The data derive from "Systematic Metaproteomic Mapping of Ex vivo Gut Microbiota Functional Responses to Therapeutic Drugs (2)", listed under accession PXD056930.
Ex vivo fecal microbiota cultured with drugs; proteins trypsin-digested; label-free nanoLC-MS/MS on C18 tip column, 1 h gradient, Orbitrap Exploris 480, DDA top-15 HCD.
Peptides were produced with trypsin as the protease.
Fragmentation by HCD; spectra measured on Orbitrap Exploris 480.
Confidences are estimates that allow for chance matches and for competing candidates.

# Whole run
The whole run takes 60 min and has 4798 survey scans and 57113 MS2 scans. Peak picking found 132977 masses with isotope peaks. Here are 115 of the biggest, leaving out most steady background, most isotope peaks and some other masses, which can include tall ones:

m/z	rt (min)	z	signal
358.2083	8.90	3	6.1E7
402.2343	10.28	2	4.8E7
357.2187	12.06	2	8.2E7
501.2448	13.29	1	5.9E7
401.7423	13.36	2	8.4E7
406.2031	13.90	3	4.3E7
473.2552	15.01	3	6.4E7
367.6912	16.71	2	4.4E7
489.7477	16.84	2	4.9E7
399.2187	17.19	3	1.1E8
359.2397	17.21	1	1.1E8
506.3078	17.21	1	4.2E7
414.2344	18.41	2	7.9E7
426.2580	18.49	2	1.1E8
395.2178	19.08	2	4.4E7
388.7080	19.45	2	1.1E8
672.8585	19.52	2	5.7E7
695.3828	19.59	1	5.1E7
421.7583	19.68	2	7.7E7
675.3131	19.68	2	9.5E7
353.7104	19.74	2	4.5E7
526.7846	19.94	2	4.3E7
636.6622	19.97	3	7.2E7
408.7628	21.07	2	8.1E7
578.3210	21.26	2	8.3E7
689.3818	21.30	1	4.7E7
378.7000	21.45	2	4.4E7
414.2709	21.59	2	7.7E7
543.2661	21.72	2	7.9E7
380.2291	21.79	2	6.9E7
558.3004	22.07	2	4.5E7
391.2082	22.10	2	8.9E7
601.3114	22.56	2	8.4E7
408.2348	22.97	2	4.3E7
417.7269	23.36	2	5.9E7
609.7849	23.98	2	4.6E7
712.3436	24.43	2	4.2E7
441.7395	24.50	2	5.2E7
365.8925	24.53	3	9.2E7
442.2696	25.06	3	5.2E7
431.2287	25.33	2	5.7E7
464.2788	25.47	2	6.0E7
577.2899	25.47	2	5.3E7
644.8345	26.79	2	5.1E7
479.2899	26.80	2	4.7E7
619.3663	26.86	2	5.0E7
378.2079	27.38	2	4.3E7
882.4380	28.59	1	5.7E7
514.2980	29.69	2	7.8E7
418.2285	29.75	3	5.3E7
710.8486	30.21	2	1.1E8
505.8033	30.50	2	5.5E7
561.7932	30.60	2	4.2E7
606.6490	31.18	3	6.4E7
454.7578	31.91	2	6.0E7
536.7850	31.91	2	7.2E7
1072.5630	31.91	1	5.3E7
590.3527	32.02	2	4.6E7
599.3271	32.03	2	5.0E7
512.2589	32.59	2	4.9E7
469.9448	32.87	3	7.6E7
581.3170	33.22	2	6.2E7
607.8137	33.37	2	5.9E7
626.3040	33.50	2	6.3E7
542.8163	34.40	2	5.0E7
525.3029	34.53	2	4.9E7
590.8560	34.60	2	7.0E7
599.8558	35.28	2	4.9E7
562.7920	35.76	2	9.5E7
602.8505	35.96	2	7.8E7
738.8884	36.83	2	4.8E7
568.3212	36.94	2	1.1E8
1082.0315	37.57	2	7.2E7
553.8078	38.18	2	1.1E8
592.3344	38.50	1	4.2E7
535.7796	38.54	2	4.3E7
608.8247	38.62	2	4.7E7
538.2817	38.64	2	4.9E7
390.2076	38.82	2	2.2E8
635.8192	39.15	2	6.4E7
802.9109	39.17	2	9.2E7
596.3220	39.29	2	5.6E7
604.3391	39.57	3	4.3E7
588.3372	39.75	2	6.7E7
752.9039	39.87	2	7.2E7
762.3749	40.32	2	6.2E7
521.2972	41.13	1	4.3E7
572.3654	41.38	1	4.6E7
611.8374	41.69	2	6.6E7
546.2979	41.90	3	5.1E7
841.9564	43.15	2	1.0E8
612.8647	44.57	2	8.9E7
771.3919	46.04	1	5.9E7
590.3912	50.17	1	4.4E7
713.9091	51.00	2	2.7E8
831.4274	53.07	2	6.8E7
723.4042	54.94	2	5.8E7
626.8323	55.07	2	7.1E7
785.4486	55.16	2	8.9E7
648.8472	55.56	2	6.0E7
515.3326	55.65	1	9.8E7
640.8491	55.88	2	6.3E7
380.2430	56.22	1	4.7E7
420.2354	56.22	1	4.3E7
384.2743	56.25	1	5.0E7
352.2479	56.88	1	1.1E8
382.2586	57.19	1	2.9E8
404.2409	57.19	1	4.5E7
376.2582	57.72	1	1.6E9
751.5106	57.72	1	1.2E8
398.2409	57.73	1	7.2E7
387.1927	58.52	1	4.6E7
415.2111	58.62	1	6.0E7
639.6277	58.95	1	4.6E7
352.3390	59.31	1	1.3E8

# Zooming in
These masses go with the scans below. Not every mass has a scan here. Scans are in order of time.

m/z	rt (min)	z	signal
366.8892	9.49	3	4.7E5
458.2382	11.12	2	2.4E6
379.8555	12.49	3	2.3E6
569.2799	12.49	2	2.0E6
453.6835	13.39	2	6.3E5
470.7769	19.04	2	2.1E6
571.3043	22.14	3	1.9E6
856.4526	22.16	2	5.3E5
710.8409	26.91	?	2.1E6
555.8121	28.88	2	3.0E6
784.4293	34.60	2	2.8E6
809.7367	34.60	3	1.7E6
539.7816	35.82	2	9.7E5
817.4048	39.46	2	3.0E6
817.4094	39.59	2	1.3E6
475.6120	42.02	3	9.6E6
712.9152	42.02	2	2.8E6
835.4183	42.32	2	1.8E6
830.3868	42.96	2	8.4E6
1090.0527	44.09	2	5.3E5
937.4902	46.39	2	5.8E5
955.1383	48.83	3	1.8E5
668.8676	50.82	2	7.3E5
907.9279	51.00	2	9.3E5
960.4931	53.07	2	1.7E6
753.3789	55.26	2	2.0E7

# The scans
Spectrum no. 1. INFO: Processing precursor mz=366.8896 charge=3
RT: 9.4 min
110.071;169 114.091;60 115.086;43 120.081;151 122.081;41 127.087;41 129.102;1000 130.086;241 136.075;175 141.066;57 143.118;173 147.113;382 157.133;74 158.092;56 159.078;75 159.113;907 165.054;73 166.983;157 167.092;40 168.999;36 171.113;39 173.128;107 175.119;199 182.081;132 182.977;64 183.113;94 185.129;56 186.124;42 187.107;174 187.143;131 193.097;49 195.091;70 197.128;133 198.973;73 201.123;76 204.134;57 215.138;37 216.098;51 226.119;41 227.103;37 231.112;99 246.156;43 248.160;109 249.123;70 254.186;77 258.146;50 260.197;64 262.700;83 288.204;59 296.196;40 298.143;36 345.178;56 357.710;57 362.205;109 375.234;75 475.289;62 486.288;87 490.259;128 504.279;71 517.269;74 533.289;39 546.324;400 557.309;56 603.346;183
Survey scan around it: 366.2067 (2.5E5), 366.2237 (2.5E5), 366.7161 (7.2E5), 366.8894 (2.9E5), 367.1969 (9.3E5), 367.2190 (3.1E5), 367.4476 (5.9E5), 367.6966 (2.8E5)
Fragment assignments: nothing assigned
Top hit: unknown

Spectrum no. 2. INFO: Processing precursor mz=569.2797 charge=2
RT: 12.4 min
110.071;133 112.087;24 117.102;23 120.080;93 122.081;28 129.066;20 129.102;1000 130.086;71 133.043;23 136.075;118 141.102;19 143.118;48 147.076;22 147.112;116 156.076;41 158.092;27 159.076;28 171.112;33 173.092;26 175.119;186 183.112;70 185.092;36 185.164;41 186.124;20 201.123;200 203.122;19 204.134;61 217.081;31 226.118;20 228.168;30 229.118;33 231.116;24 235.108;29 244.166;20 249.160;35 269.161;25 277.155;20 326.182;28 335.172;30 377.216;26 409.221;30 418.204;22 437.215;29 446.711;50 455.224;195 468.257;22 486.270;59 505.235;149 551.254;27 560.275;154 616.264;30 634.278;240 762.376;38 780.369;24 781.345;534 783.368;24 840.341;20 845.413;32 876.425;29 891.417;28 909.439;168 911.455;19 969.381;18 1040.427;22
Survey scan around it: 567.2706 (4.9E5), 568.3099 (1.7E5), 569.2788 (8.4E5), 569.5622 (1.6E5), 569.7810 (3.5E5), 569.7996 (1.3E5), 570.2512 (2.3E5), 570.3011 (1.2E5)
Fragment assignments:
mz,ion
175.119,y1 +R
418.204,y3 +QD
505.235,y4 +S
634.278,y5 +E
781.345,y6 +F
909.439,y7 +K
455.224,y7++
229.118,b2 +EV
158.092,y1-NH3
616.264,y5-H2O
446.711,y7-NH3++
486.270,b4-H2O
201.123,a2
560.275,parent-H2O++
217.081,int ES
228.168,int VK
112.087,immonium R-NH3
120.080,immonium F
Top hit: EVKFESQDR (very strong)

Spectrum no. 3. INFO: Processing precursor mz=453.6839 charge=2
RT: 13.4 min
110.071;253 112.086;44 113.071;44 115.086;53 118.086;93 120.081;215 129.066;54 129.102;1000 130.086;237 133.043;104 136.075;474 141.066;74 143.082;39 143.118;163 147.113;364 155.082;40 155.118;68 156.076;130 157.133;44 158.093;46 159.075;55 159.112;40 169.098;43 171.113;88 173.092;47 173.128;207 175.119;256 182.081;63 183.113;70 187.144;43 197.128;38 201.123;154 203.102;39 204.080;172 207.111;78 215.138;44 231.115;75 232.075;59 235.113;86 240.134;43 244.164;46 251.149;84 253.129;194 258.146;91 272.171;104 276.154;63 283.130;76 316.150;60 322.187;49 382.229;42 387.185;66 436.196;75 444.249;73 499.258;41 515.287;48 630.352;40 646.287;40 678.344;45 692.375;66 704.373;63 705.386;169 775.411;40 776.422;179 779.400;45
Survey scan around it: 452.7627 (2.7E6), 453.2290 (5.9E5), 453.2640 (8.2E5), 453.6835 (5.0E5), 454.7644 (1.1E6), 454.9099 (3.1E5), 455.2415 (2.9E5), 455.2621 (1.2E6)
Fragment assignments: nothing assigned
Top hit: none found

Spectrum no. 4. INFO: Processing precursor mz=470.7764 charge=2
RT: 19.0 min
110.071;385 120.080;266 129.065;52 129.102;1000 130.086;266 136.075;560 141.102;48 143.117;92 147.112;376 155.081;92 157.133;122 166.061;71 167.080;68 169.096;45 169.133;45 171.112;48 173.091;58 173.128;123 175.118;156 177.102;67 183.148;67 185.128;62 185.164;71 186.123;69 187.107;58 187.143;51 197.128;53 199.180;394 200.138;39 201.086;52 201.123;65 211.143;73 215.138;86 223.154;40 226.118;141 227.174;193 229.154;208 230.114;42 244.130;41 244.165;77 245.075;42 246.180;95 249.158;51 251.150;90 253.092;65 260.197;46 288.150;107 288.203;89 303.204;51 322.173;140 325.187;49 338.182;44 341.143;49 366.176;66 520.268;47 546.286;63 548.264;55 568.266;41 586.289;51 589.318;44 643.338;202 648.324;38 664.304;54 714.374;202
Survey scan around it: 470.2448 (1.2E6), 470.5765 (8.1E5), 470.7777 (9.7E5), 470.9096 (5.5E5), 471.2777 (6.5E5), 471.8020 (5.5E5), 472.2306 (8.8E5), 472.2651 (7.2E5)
Fragment assignments:
mz,ion
147.112,y1 +K
246.180,y2 +V
303.204,y3 +G
546.286,y6 +GAD
643.338,y7 +P
322.173,y7++
714.374,y8 +A
227.174,b2 +LI
129.102,y1-H2O
130.086,y1-NH3
229.154,y2-NH3
199.180,a2
226.118,int APG
341.143,int PGAD
Top hit: LIAPGADGVK (very strong)

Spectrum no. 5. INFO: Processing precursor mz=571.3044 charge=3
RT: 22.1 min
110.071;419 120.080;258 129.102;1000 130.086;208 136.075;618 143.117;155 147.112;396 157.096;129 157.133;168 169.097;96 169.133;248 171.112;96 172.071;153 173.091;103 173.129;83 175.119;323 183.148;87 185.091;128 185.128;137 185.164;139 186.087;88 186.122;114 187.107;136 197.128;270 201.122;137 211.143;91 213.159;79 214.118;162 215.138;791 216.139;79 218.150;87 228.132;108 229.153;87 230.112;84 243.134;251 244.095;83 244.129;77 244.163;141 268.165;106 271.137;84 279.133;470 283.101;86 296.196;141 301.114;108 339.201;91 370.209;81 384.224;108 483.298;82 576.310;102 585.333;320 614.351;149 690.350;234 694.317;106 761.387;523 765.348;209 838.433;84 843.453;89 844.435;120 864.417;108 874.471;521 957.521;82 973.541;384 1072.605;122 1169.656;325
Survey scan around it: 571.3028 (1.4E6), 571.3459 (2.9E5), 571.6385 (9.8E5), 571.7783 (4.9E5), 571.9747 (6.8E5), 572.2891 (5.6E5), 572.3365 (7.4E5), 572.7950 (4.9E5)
Fragment assignments:
mz,ion
175.119,y1 +R
576.310,y5
690.350,y6 +N
761.387,y7 +A
874.471,y8 +I
973.541,y9 +V
1072.605,y10 +V
1169.656,y11 +P
585.333,y11++
243.134,b2 +LE
838.433,b8
215.138,a2
283.101,int EGN-H2O
296.196,int PVV
301.114,int EGN
216.139,a2 M+1
Top hit: LEGNEPVVIANSEGKR (very strong)

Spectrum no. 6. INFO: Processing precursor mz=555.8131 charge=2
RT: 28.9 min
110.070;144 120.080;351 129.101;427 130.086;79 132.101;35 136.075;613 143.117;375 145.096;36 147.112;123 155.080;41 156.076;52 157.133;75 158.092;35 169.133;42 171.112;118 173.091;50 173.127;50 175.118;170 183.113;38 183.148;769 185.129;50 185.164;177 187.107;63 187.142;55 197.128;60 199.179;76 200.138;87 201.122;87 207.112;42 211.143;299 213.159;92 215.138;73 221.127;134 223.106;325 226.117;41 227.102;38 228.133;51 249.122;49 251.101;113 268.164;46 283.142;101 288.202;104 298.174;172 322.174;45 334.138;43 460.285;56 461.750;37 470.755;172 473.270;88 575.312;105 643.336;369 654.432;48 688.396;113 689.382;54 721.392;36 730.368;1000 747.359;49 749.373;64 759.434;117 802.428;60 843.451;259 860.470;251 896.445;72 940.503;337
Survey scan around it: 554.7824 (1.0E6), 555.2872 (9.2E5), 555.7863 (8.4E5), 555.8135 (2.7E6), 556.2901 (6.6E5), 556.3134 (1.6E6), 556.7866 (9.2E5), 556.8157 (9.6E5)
Fragment assignments:
mz,ion
175.118,y1 +R
288.202,y2 +L
643.336,y5 +PEE
322.174,y5++
730.368,y6 +S
843.451,y7 +I
940.503,y8 +P
470.755,y8++
171.112,b2 +AV
268.164,b3 +P
158.092,y1-NH3
461.750,y8-H2O++
143.117,a2
298.174,int PIS
Top hit: AVPISPEELR (very strong)

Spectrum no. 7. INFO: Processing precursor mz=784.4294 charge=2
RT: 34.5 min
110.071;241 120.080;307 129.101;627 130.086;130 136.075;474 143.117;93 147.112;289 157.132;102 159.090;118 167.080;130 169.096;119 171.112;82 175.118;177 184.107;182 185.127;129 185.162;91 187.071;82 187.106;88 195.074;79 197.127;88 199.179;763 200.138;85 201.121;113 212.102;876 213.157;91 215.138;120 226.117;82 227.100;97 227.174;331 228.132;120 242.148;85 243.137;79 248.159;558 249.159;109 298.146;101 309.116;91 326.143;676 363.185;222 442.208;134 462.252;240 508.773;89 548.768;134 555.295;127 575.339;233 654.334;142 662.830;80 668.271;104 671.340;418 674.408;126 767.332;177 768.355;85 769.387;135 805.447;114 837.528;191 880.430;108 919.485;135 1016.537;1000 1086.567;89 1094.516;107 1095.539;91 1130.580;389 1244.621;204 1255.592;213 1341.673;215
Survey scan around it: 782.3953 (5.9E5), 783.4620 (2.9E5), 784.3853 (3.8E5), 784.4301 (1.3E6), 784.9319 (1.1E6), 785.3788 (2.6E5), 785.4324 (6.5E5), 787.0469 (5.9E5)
Fragment assignments:
mz,ion
147.112,y1 +K
248.159,y2 +T
363.185,y3 +D
462.252,y4 +V
575.339,y5 +I
674.408,y6 +V
805.447,y7 +M
919.485,y8 +N
1016.537,y9 +P
508.773,y9++
1130.580,y10 +N
1244.621,y11 +N
1341.673,y12 +P
671.340,y12++
227.174,b2 +LL
129.101,y1-H2O
130.086,y1-NH3
662.830,y12-NH3++
199.179,a2
184.107,int PN-CO
185.162,int VI-CO
212.102,int PN
213.157,int VI
326.143,int PNN
442.208,int PNMV
555.295,int PNMVI
Top hit: LLPNNPNMVIVDTK (very strong)

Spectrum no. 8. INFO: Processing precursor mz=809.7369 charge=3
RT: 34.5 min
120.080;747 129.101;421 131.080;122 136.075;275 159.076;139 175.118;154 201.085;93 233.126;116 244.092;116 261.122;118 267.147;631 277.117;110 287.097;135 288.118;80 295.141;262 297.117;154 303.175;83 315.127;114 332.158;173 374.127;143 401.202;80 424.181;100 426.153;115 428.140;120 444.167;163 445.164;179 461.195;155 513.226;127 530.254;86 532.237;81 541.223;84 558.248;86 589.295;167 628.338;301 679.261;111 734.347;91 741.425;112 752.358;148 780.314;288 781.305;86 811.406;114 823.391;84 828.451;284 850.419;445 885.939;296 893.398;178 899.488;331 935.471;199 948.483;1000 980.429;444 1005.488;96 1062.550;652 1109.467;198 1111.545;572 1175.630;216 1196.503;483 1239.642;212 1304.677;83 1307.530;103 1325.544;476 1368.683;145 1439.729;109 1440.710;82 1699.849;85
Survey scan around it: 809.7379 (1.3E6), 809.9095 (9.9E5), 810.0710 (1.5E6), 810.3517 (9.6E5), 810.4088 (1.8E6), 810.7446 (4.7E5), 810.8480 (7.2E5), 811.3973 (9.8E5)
Fragment assignments:
mz,ion
175.118,y1 +R
303.175,y3 +AG
948.483,y9
1111.545,y10 +Y
1239.642,y11 +K
1368.683,y12 +E
1439.729,y13 +A
850.419,y15++ +PY
885.939,y16++ +A
935.471,y17++ +V
159.076,b2 +AS
445.164,b5 +GND
558.248,b6 +I
428.140,b5-NH3
541.223,b6-NH3
131.080,a2
530.254,a6
287.097,int GND
332.158,int APY
374.127,int SGND
589.295,int PYAEK
752.358,int PYAEKY
120.080,immonium F
136.075,immonium Y
Top hit: ASGNDIVAPYAEKYPNSTFVAGR (very strong)
Looks chimeric with: FFESESLTEDEMR/2 at m/z 810.35, with b2 295.141, b3 424.181, y6 780.314, y7 893.398, y8 980.429, y9 1109.467, y10 1196.503, y11 1325.544

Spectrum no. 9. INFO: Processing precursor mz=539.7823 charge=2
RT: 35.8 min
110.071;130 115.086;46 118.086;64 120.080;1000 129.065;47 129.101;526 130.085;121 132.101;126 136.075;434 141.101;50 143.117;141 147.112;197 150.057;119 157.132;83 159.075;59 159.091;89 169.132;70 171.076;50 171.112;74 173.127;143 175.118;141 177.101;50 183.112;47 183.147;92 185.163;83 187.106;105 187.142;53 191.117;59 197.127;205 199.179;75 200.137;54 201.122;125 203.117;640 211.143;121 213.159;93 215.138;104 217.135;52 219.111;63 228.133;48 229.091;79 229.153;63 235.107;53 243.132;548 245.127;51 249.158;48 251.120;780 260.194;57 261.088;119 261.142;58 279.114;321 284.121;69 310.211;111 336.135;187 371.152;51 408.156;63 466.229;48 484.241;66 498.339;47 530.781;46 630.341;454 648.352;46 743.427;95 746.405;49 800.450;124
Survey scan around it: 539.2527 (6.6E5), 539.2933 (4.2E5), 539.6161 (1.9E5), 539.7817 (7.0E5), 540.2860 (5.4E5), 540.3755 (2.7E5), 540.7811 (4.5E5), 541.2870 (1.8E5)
Fragment assignments:
mz,ion
147.112,y1 +K
260.194,y2 +L
630.341,y6
743.427,y7 +I
800.450,y8 +G
279.114,b2 +FM
336.135,b3 +G
129.101,y1-H2O
130.085,y1-NH3
251.120,a2
530.781,parent-H2O++
284.121,int PGE
371.152,int PGES
484.241,int PGESL
120.080,immonium F
Top hit: FMGIPGESLK (moderate)

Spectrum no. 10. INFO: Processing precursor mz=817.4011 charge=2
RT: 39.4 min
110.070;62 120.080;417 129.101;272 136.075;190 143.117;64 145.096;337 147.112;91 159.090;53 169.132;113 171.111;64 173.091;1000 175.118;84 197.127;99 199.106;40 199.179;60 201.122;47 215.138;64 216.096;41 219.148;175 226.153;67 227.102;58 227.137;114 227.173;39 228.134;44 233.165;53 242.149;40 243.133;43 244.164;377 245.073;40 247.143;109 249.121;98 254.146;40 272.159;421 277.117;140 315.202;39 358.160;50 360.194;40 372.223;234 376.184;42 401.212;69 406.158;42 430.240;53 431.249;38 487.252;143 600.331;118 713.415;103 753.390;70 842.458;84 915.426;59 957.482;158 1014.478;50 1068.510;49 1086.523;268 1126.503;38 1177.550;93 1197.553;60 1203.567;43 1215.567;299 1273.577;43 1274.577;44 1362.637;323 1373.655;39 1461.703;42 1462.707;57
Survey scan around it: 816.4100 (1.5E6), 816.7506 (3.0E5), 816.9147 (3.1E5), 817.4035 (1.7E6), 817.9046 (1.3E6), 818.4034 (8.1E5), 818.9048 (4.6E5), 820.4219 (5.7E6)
Fragment assignments:
mz,ion
147.112,y1 +K
244.164,y2 +P
315.202,y3 +A
372.223,y4 +G
487.252,y5 +D
600.331,y6 +L
713.415,y7 +L
842.458,y8 +E
957.482,y9 +D
1086.523,y10 +E
1215.567,y11 +E
1362.637,y12 +F
1461.703,y13 +V
173.091,b2 +TA
272.159,b3 +V
129.101,y1-H2O
226.153,y2-H2O
227.137,y2-NH3
1068.510,y10-H2O
1197.553,y11-H2O
254.146,b3-H2O
401.212,b4-H2O
145.096,a2
143.117,int AV-CO
171.111,int AV
199.179,int LL-CO
215.138,int EL-CO
219.148,int VF-CO
227.173,int LL
243.133,int EL
245.073,int ED
247.143,int VF
249.121,int FE-CO
277.117,int FE
358.160,int DEL
376.184,int VFE
406.158,int FEE
120.080,immonium F
1462.707,y13 M+1
Top hit: TAVFEEDELLDGAPK (very strong)

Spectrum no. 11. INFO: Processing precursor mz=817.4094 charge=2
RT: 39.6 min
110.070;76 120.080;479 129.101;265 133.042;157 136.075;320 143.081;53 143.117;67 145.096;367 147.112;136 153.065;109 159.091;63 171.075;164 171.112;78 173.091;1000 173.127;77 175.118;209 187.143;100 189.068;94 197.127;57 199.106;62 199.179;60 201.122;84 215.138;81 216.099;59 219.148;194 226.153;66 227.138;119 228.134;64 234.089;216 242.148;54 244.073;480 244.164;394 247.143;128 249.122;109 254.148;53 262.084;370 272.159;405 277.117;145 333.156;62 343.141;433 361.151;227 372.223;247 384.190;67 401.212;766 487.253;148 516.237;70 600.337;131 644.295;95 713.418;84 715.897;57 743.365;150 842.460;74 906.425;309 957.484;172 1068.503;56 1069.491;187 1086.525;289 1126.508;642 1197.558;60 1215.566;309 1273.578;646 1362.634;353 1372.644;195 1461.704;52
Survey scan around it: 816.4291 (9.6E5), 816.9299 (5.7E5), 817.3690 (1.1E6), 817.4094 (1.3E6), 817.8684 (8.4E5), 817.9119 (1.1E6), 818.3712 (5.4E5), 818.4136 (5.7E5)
The same precursor as scan 10 and at about the same time. Recurring here: that scan's y6, y7, y8, y9, y10, y11, y12 and y13.
Fragment assignments:
mz,ion
147.112,y1 +K
244.164,y2 +P
372.223,y4 +GA
487.253,y5 +D
600.337,y6 +L
713.418,y7 +L
842.460,y8 +E
957.484,y9 +D
1086.525,y10 +E
1215.566,y11 +E
1362.634,y12 +F
1461.704,y13 +V
173.091,b2 +TA
272.159,b3 +V
129.101,y1-H2O
226.153,y2-H2O
227.138,y2-NH3
1069.491,y10-NH3
1197.558,y11-H2O
254.148,b3-H2O
401.212,b4-H2O
145.096,a2
143.117,int AV-CO
171.112,int AV
219.148,int VF-CO
247.143,int VF
249.122,int FE-CO
277.117,int FE
120.080,immonium F
Top hit: TAVFEEDELLDGAPK (strong)
Looks chimeric with: C(cam)TVFGYYVQDPER/2 at m/z 817.37, with y1 175.118, b2 262.084, b3 361.151, y4 516.237, y5 644.295, y6 743.365, y7 906.425, y9 1126.508, y10 1273.578, y11 1372.644

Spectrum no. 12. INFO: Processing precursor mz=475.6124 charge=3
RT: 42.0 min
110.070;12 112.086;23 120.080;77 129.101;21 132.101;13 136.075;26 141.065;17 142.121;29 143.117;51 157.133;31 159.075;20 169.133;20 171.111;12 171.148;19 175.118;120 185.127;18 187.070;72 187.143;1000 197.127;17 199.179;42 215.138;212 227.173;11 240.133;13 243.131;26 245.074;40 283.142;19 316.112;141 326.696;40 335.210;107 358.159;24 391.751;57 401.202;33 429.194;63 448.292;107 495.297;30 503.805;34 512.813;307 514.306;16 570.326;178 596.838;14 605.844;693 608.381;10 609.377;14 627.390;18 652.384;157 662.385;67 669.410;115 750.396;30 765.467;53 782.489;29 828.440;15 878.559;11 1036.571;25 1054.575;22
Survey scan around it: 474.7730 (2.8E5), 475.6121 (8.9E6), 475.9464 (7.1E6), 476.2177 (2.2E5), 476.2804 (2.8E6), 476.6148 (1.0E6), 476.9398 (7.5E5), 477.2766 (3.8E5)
Fragment assignments:
mz,ion
175.118,y1 +R
669.410,y5
335.210,y5++
782.489,y6 +L
391.751,y6++
448.292,y7++ +I
512.813,y8++ +E
570.326,y9++ +D
605.844,y10++ +A
662.385,y11++ +L
215.138,b2 +TL
401.202,b4 +AD
652.384,y5-NH3
326.696,y5-NH3++
765.467,y6-NH3
878.559,y7-NH3
503.805,y8-H2O++
596.838,y10-H2O++
197.127,b2-H2O
187.143,a2
157.133,int LA-CO
159.075,int AD-CO
185.127,int LA
187.070,int AD
199.179,int IL-CO
227.173,int IL
243.131,int EI
245.074,int DE
316.112,int ADE
358.159,int DEI
429.194,int LADE
495.297,int PQLR
112.086,immonium R-NH3
Top hit: TLADEILPQLRR (very strong)

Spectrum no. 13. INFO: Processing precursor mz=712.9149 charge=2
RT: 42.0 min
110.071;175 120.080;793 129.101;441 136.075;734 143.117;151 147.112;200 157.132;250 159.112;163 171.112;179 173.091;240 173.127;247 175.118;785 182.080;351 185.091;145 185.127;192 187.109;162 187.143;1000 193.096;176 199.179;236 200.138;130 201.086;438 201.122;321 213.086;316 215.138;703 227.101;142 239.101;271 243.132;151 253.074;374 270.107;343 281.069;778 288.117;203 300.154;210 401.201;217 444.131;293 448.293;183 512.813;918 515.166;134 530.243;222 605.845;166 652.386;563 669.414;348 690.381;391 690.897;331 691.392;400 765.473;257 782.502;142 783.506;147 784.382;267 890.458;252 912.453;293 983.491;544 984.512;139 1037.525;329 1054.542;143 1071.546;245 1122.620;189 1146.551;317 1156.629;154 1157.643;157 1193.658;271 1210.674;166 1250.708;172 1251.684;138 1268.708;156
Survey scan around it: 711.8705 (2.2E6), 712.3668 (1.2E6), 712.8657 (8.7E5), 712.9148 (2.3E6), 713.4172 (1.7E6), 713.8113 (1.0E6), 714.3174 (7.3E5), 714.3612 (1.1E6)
Same neutral mass as scan 12, in a different charge state and at about the same time. Recurring here: scan 12's b2, b4, y1, y5, y6, y7++, y8++ and y10++.
Fragment assignments:
mz,ion
175.118,y1 +R
669.414,y5
782.502,y6 +L
448.293,y7++ +I
512.813,y8++ +E
1210.674,y10 +AD
605.845,y10++
215.138,b2 +TL
401.201,b4 +AD
530.243,b5 +E
1250.708,b11
652.386,y5-NH3
765.473,y6-NH3
1122.620,y9-NH3
1193.658,y10-NH3
187.143,a2
300.154,int LAD
Top hit: TLADEILPQLRR (very strong)

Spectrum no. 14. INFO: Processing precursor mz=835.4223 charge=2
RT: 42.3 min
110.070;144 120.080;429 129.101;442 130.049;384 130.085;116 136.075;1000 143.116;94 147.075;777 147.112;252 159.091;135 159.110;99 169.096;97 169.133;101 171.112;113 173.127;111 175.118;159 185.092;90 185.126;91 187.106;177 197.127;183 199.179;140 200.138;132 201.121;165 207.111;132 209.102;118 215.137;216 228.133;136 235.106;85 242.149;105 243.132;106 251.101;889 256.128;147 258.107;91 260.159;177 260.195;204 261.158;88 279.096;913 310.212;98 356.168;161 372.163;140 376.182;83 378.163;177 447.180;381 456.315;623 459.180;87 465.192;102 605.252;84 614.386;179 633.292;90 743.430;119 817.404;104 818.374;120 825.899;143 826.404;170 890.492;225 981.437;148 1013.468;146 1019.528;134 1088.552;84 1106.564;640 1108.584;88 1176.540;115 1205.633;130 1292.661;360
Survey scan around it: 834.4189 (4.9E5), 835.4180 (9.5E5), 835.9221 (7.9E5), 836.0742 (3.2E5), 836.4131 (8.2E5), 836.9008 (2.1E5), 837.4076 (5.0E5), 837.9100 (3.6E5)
Fragment assignments:
mz,ion
147.112,y1 +K
260.195,y2 +L
456.315,y4 +PV
614.386,y6 +GT
743.430,y7 +E
890.492,y8 +F
1019.528,y9 +E
1106.564,y10 +S
1205.633,y11 +V
1292.661,y12 +S
279.096,b2 +DY
378.163,b3 +V
465.192,b4 +S
129.101,y1-H2O
130.085,y1-NH3
1088.552,y10-H2O
447.180,b4-H2O
251.101,a2
826.404,parent-H2O++
159.110,int VS-CO
169.096,int VS-H2O
169.133,int PV-CO
187.106,int VS
197.127,int PV
256.128,int GTP
310.212,int PVL
120.080,immonium F
136.075,immonium Y
Top hit: DYVSVSEFEGTPVLK (very strong)

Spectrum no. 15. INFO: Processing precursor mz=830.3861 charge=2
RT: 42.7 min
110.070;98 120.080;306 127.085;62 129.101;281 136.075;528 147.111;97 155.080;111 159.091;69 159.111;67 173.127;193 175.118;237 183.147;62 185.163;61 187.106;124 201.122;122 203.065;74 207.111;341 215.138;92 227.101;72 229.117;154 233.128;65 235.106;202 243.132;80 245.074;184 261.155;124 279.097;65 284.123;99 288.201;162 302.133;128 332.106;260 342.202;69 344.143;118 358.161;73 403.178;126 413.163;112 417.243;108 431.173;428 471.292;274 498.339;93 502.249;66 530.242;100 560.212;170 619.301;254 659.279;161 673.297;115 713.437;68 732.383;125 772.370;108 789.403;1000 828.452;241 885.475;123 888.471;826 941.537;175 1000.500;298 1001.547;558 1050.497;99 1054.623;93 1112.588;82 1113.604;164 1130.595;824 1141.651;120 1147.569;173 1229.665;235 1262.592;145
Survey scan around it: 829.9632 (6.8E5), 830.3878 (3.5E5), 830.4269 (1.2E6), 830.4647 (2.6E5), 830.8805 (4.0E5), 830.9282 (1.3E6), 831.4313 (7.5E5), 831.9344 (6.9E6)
Fragment assignments:
mz,ion
175.118,y1 +R
288.201,y2 +I
498.339,y4 +PI
828.452,y7 +DNT
885.475,y8 +G
1000.500,y9 +D
1147.569,y10 +F
1262.592,y11 +D
235.106,b2 +SF
207.111,a2
120.080,immonium F
136.075,immonium Y
Top hit: SFYDFDGDNTPIIR (very strong)

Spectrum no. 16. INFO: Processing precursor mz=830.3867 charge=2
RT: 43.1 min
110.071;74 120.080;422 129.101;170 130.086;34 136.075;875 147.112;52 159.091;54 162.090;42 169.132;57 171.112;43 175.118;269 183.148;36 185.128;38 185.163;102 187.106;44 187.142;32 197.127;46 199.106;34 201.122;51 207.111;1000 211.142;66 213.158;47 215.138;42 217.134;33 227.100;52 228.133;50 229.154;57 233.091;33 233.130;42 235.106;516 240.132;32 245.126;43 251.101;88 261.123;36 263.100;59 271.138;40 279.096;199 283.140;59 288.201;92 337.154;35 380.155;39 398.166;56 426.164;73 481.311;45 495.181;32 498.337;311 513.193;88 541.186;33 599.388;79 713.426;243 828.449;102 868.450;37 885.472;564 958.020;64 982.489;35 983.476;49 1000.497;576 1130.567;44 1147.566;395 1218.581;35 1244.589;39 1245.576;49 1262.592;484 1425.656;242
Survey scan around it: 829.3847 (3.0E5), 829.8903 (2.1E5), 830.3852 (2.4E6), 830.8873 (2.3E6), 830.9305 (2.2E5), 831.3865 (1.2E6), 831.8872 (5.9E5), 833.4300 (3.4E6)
The same precursor as scan 15 and at about the same time. The peaks in common include that scan's y1, y2, y4, y7, y8, y9, y10 and y11.
Fragment assignments:
mz,ion
175.118,y1 +R
288.201,y2 +I
498.337,y4 +PI
599.388,y5 +T
713.426,y6 +N
828.449,y7 +D
885.472,y8 +G
1000.497,y9 +D
1147.566,y10 +F
1262.592,y11 +D
1425.656,y12 +Y
235.106,b2 +SF
398.166,b3 +Y
513.193,b4 +D
481.311,y4-NH3
868.450,y8-NH3
982.489,y9-H2O
983.476,y9-NH3
1244.589,y11-H2O
1245.576,y11-NH3
380.155,b3-H2O
495.181,b4-H2O
207.111,a2
171.112,int TP-CO
183.148,int PI-CO
199.106,int TP
211.142,int PI
251.101,int YD-CO
263.100,int DF
279.096,int YD
426.164,int FYD
541.186,int YDFD
120.080,immonium F
136.075,immonium Y
Top hit: SFYDFDGDNTPIIR (very strong)

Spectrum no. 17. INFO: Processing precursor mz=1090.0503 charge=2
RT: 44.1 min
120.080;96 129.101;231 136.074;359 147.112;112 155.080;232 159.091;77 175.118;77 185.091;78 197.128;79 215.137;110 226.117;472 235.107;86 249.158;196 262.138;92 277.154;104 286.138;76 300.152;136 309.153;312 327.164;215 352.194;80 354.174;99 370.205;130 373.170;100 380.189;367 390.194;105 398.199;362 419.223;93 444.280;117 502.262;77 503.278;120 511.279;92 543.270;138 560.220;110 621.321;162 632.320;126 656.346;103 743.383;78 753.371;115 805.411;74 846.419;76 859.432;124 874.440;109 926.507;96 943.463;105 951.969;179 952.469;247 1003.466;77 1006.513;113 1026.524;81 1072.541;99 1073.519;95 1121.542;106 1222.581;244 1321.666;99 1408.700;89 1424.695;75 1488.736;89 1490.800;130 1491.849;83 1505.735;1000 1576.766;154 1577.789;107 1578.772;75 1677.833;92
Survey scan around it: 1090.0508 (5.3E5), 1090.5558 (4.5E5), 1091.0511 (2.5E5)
Fragment assignments:
mz,ion
147.112,y1 +K
262.138,y2 +D
390.194,y3 +Q
503.278,y4 +I
632.320,y5 +E
859.432,y7 +NL
1006.513,y8 +F
1121.542,y9 +D
1222.581,y10 +T
1321.666,y11 +V
1408.700,y12 +S
1505.735,y13 +P
753.371,y13++
1576.766,y14 +A
1677.833,y15 +T
951.969,y18++ +PGA
277.154,b2 +IY
502.262,b5 +PGA
129.101,y1-H2O
373.170,y3-NH3
943.463,y18-NH3++
656.346,b7-H2O
249.158,a2
155.080,int PG
185.091,int PS
226.117,int PGA
327.164,int PGAT
398.199,int PGATA
120.080,immonium F
136.074,immonium Y
952.469,y18++ M+1
Top hit: IYPGATAPSVTDFNLEIQDK (very strong)

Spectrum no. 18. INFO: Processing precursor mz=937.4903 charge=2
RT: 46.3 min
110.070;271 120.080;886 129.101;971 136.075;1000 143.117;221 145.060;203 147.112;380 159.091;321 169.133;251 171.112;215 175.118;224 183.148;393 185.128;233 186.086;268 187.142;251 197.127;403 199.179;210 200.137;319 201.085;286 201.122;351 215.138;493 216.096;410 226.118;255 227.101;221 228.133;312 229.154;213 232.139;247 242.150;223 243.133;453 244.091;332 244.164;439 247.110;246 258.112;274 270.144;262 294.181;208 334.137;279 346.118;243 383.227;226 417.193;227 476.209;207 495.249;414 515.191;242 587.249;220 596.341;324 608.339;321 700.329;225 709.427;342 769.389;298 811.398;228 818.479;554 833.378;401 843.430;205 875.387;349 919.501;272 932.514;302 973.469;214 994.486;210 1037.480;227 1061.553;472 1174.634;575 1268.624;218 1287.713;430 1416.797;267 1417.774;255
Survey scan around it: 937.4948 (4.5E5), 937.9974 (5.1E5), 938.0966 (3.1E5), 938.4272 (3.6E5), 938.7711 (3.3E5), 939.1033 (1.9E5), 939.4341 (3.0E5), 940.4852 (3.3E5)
Fragment assignments:
mz,ion
147.112,y1 +K
294.181,y2 +F
495.249,y4 +SN
608.339,y5 +L
818.479,y7 +PI
932.514,y8 +N
1061.553,y9 +E
1174.634,y10 +I
1287.713,y11 +I
145.060,b2 +SG
216.096,b3 +A
587.249,b7
700.329,b8 +I
129.101,y1-H2O
244.091,int EGG
120.080,immonium F
Top hit: SGAEGGQIIENPILSNFK (very strong)

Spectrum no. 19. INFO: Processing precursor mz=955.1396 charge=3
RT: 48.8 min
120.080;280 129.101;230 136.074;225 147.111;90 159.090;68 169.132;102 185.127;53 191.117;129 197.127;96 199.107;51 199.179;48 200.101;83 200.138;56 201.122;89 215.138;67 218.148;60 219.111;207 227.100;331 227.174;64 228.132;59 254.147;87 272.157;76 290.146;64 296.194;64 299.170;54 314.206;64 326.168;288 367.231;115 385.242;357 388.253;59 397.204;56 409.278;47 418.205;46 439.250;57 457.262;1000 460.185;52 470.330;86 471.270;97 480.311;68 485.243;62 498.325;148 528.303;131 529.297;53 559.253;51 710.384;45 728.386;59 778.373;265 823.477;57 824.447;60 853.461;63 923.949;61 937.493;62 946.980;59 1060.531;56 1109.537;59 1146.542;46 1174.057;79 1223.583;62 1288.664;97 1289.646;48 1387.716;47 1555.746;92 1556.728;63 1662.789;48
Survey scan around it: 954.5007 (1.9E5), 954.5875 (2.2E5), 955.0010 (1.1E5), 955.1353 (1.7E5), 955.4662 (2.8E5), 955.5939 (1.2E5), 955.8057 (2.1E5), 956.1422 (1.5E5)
Fragment assignments:
mz,ion
147.111,y1 +K
218.148,y2 +A
388.253,y4 +GL
1146.542,y10
1387.716,y12 +IK
1662.789,y14 +C(cam)D
923.949,y16++ +AL
1109.537,y20++
1174.057,y21++ +E
1223.583,y22++ +V
219.111,b2 +AF
290.146,b3 +A
418.205,b4 +Q
129.101,y1-H2O
200.138,y2-H2O
201.122,y2-NH3
314.206,y3-NH3
191.117,a2
254.147,int TVA-H2O
272.157,int TVA
299.170,int AQV
385.242,int TVAL
460.185,int ALC(cam)D
120.080,immonium F
159.090,immonium W
Top hit: AFAQVEGNTVALC(cam)DIKQEWAEN(deam)GLAK (moderate)

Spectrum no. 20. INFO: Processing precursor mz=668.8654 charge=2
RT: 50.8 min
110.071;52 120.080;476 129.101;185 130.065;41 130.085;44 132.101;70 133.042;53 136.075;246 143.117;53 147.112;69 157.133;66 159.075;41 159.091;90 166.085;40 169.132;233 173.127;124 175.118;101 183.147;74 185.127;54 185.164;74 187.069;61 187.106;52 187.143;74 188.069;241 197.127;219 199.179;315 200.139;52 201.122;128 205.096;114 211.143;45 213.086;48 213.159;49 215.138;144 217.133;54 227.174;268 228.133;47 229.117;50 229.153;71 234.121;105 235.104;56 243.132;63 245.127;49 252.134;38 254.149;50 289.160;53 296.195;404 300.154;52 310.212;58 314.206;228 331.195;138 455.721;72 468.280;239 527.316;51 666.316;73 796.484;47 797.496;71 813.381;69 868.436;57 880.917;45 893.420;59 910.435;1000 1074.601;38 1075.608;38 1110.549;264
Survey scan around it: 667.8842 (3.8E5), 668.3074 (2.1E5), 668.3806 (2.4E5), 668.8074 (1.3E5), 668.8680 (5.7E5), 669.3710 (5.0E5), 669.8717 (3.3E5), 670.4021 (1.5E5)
Fragment assignments:
mz,ion
175.118,y1 +R
289.160,y2 +N
666.316,y5 +TFE
813.381,y6 +F
910.435,y7 +P
455.721,y7++
1110.549,y9 +SI
227.174,b2 +LL
314.206,b3 +S
296.195,b3-H2O
199.179,a2
173.127,int LS-CO
183.147,int IP-CO
201.122,int LS
211.143,int IP
217.133,int PF-CO
245.127,int PF
120.080,immonium F
Top hit: LLSIPFTFENR (very strong)

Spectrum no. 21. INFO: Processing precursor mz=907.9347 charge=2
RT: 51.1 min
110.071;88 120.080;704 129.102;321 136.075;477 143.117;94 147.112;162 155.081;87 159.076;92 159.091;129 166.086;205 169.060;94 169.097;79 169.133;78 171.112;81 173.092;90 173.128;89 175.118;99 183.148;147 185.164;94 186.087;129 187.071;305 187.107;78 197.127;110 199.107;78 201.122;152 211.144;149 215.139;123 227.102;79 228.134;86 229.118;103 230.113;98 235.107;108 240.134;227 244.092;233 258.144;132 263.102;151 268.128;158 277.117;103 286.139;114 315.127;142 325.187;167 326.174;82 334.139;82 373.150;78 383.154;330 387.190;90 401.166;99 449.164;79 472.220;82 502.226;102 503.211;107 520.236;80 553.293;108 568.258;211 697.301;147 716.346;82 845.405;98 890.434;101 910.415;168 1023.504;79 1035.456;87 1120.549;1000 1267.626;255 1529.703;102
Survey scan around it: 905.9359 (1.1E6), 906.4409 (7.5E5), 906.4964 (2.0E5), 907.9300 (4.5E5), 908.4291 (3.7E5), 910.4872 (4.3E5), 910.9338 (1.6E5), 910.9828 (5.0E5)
Fragment assignments:
mz,ion
147.112,y1 +K
568.258,y4 +YEE
697.301,y5 +E
910.415,y7 +NV
1023.504,y8 +L
1120.549,y9 +P
1267.626,y10 +F
1529.703,y12 +DF
187.071,b2 +EG
286.139,b3 +V
401.166,b4 +D
129.102,y1-H2O
387.190,y3-H2O
169.060,b2-H2O
268.128,b3-H2O
383.154,b4-H2O
159.076,a2
258.144,a3
183.148,int PL-CO
201.122,int VE-CO
211.144,int PL
228.134,int LN
229.118,int VE
235.107,int DF-CO
263.102,int DF
325.187,int PLN
553.293,int PLNVE
120.080,immonium F
136.075,immonium Y
Top hit: EGVDFFPLNVEYEEK (strong)

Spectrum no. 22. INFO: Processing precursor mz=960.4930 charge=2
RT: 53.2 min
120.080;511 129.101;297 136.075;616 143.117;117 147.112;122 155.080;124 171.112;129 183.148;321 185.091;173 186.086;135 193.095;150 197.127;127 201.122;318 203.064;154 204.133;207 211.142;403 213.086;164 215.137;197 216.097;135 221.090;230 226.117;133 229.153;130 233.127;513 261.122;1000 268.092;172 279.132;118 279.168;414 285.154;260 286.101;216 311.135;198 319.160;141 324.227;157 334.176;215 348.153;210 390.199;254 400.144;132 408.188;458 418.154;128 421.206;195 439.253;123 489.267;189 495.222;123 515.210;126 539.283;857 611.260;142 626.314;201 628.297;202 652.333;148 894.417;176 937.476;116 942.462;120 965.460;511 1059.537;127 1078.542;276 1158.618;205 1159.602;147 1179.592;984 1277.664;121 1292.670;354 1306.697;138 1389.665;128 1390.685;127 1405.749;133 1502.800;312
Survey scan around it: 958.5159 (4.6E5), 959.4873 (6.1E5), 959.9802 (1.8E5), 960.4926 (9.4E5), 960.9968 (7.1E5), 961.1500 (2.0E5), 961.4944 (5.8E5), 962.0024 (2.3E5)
Fragment assignments:
mz,ion
147.112,y1 +K
204.133,y2 +G
319.160,y3 +D
390.199,y4 +A
489.267,y5 +V
652.333,y6 +Y
894.417,y8 +NQ
965.460,y9 +A
1078.542,y10 +I
1179.592,y11 +T
1292.670,y12 +I
1405.749,y13 +L
1502.800,y14 +P
203.064,b2 +DS
418.154,b4 +TN
515.210,b5 +P
628.297,b6 +L
129.101,y1-H2O
286.101,b3-H2O
400.144,b4-H2O
611.260,b6-NH3
937.476,b9-H2O
324.227,int PLI
334.176,int YVA
136.075,immonium Y
Top hit: DSTNPLITIANQYVADGK (very strong)

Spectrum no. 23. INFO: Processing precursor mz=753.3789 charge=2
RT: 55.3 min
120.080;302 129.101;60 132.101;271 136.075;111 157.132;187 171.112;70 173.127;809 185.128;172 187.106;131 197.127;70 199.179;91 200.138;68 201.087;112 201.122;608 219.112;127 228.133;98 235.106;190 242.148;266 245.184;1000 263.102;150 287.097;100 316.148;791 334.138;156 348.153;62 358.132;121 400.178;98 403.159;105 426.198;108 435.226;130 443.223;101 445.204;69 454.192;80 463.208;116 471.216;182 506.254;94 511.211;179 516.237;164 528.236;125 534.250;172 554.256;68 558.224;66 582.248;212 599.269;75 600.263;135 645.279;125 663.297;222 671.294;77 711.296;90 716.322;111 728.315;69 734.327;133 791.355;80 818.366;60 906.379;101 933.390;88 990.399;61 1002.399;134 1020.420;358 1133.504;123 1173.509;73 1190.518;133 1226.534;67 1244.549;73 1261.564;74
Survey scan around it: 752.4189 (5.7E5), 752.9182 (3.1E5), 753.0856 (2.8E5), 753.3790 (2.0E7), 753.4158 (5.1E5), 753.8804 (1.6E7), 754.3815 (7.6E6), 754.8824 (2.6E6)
Fragment assignments:
mz,ion
132.101,y1 +L
245.184,y2 +L
201.122,b2 +SL
316.148,b3 +D
534.250,b5 +FA
663.297,b6 +E
734.327,b7 +A
791.355,b8 +G
906.379,b9 +D
1020.420,b10 +N
1133.504,b11 +I
1190.518,b12 +G
1261.564,b13 +A
445.204,b4-H2O
516.237,b5-H2O
645.279,b6-H2O
716.322,b7-H2O
1173.509,b12-NH3
173.127,a2
506.254,a5
157.132,int AL-CO
171.112,int IG
185.128,int AL
200.138,int NI-CO
201.087,int AE
219.112,int FA
228.133,int NI
235.106,int DF-CO
242.148,int IGA
263.102,int DF
287.097,int GDN
334.138,int DFA
348.153,int FAE
358.132,int AGDN
400.178,int GDNI
120.080,immonium F
Top hit: SLDFAEAGDNIGALL (very strong)

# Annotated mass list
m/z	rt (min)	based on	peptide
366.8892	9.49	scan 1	unknown
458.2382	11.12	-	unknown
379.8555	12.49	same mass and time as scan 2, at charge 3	EVKFESQDR
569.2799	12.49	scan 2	EVKFESQDR
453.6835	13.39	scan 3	unknown
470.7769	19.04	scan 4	LIAPGADGVK
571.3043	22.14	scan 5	LEGNEPVVIANSEGKR
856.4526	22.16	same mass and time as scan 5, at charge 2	LEGNEPVVIANSEGKR
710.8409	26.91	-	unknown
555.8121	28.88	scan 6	AVPISPEELR
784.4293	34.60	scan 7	LLPNNPNMVIVDTK
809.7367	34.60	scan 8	ASGNDIVAPYAEKYPNSTFVAGR
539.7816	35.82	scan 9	FMGIPGESLK (uncertain)
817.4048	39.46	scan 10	TAVFEEDELLDGAPK
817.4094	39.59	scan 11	TAVFEEDELLDGAPK
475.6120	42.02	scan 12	TLADEILPQLRR
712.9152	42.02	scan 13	TLADEILPQLRR
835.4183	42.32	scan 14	DYVSVSEFEGTPVLK
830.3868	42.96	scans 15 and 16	SFYDFDGDNTPIIR
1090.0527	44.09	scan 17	IYPGATAPSVTDFNLEIQDK
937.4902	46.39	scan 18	SGAEGGQIIENPILSNFK
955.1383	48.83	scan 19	AFAQVEGNTVALC(cam)DIKQEWAEN(deam)GLAK (uncertain)
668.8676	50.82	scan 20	LLSIPFTFENR
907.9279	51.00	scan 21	EGVDFFPLNVEYEEK
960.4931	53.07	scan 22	DSTNPLITIANQYVADGK
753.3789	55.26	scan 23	SLDFAEAGDNIGALL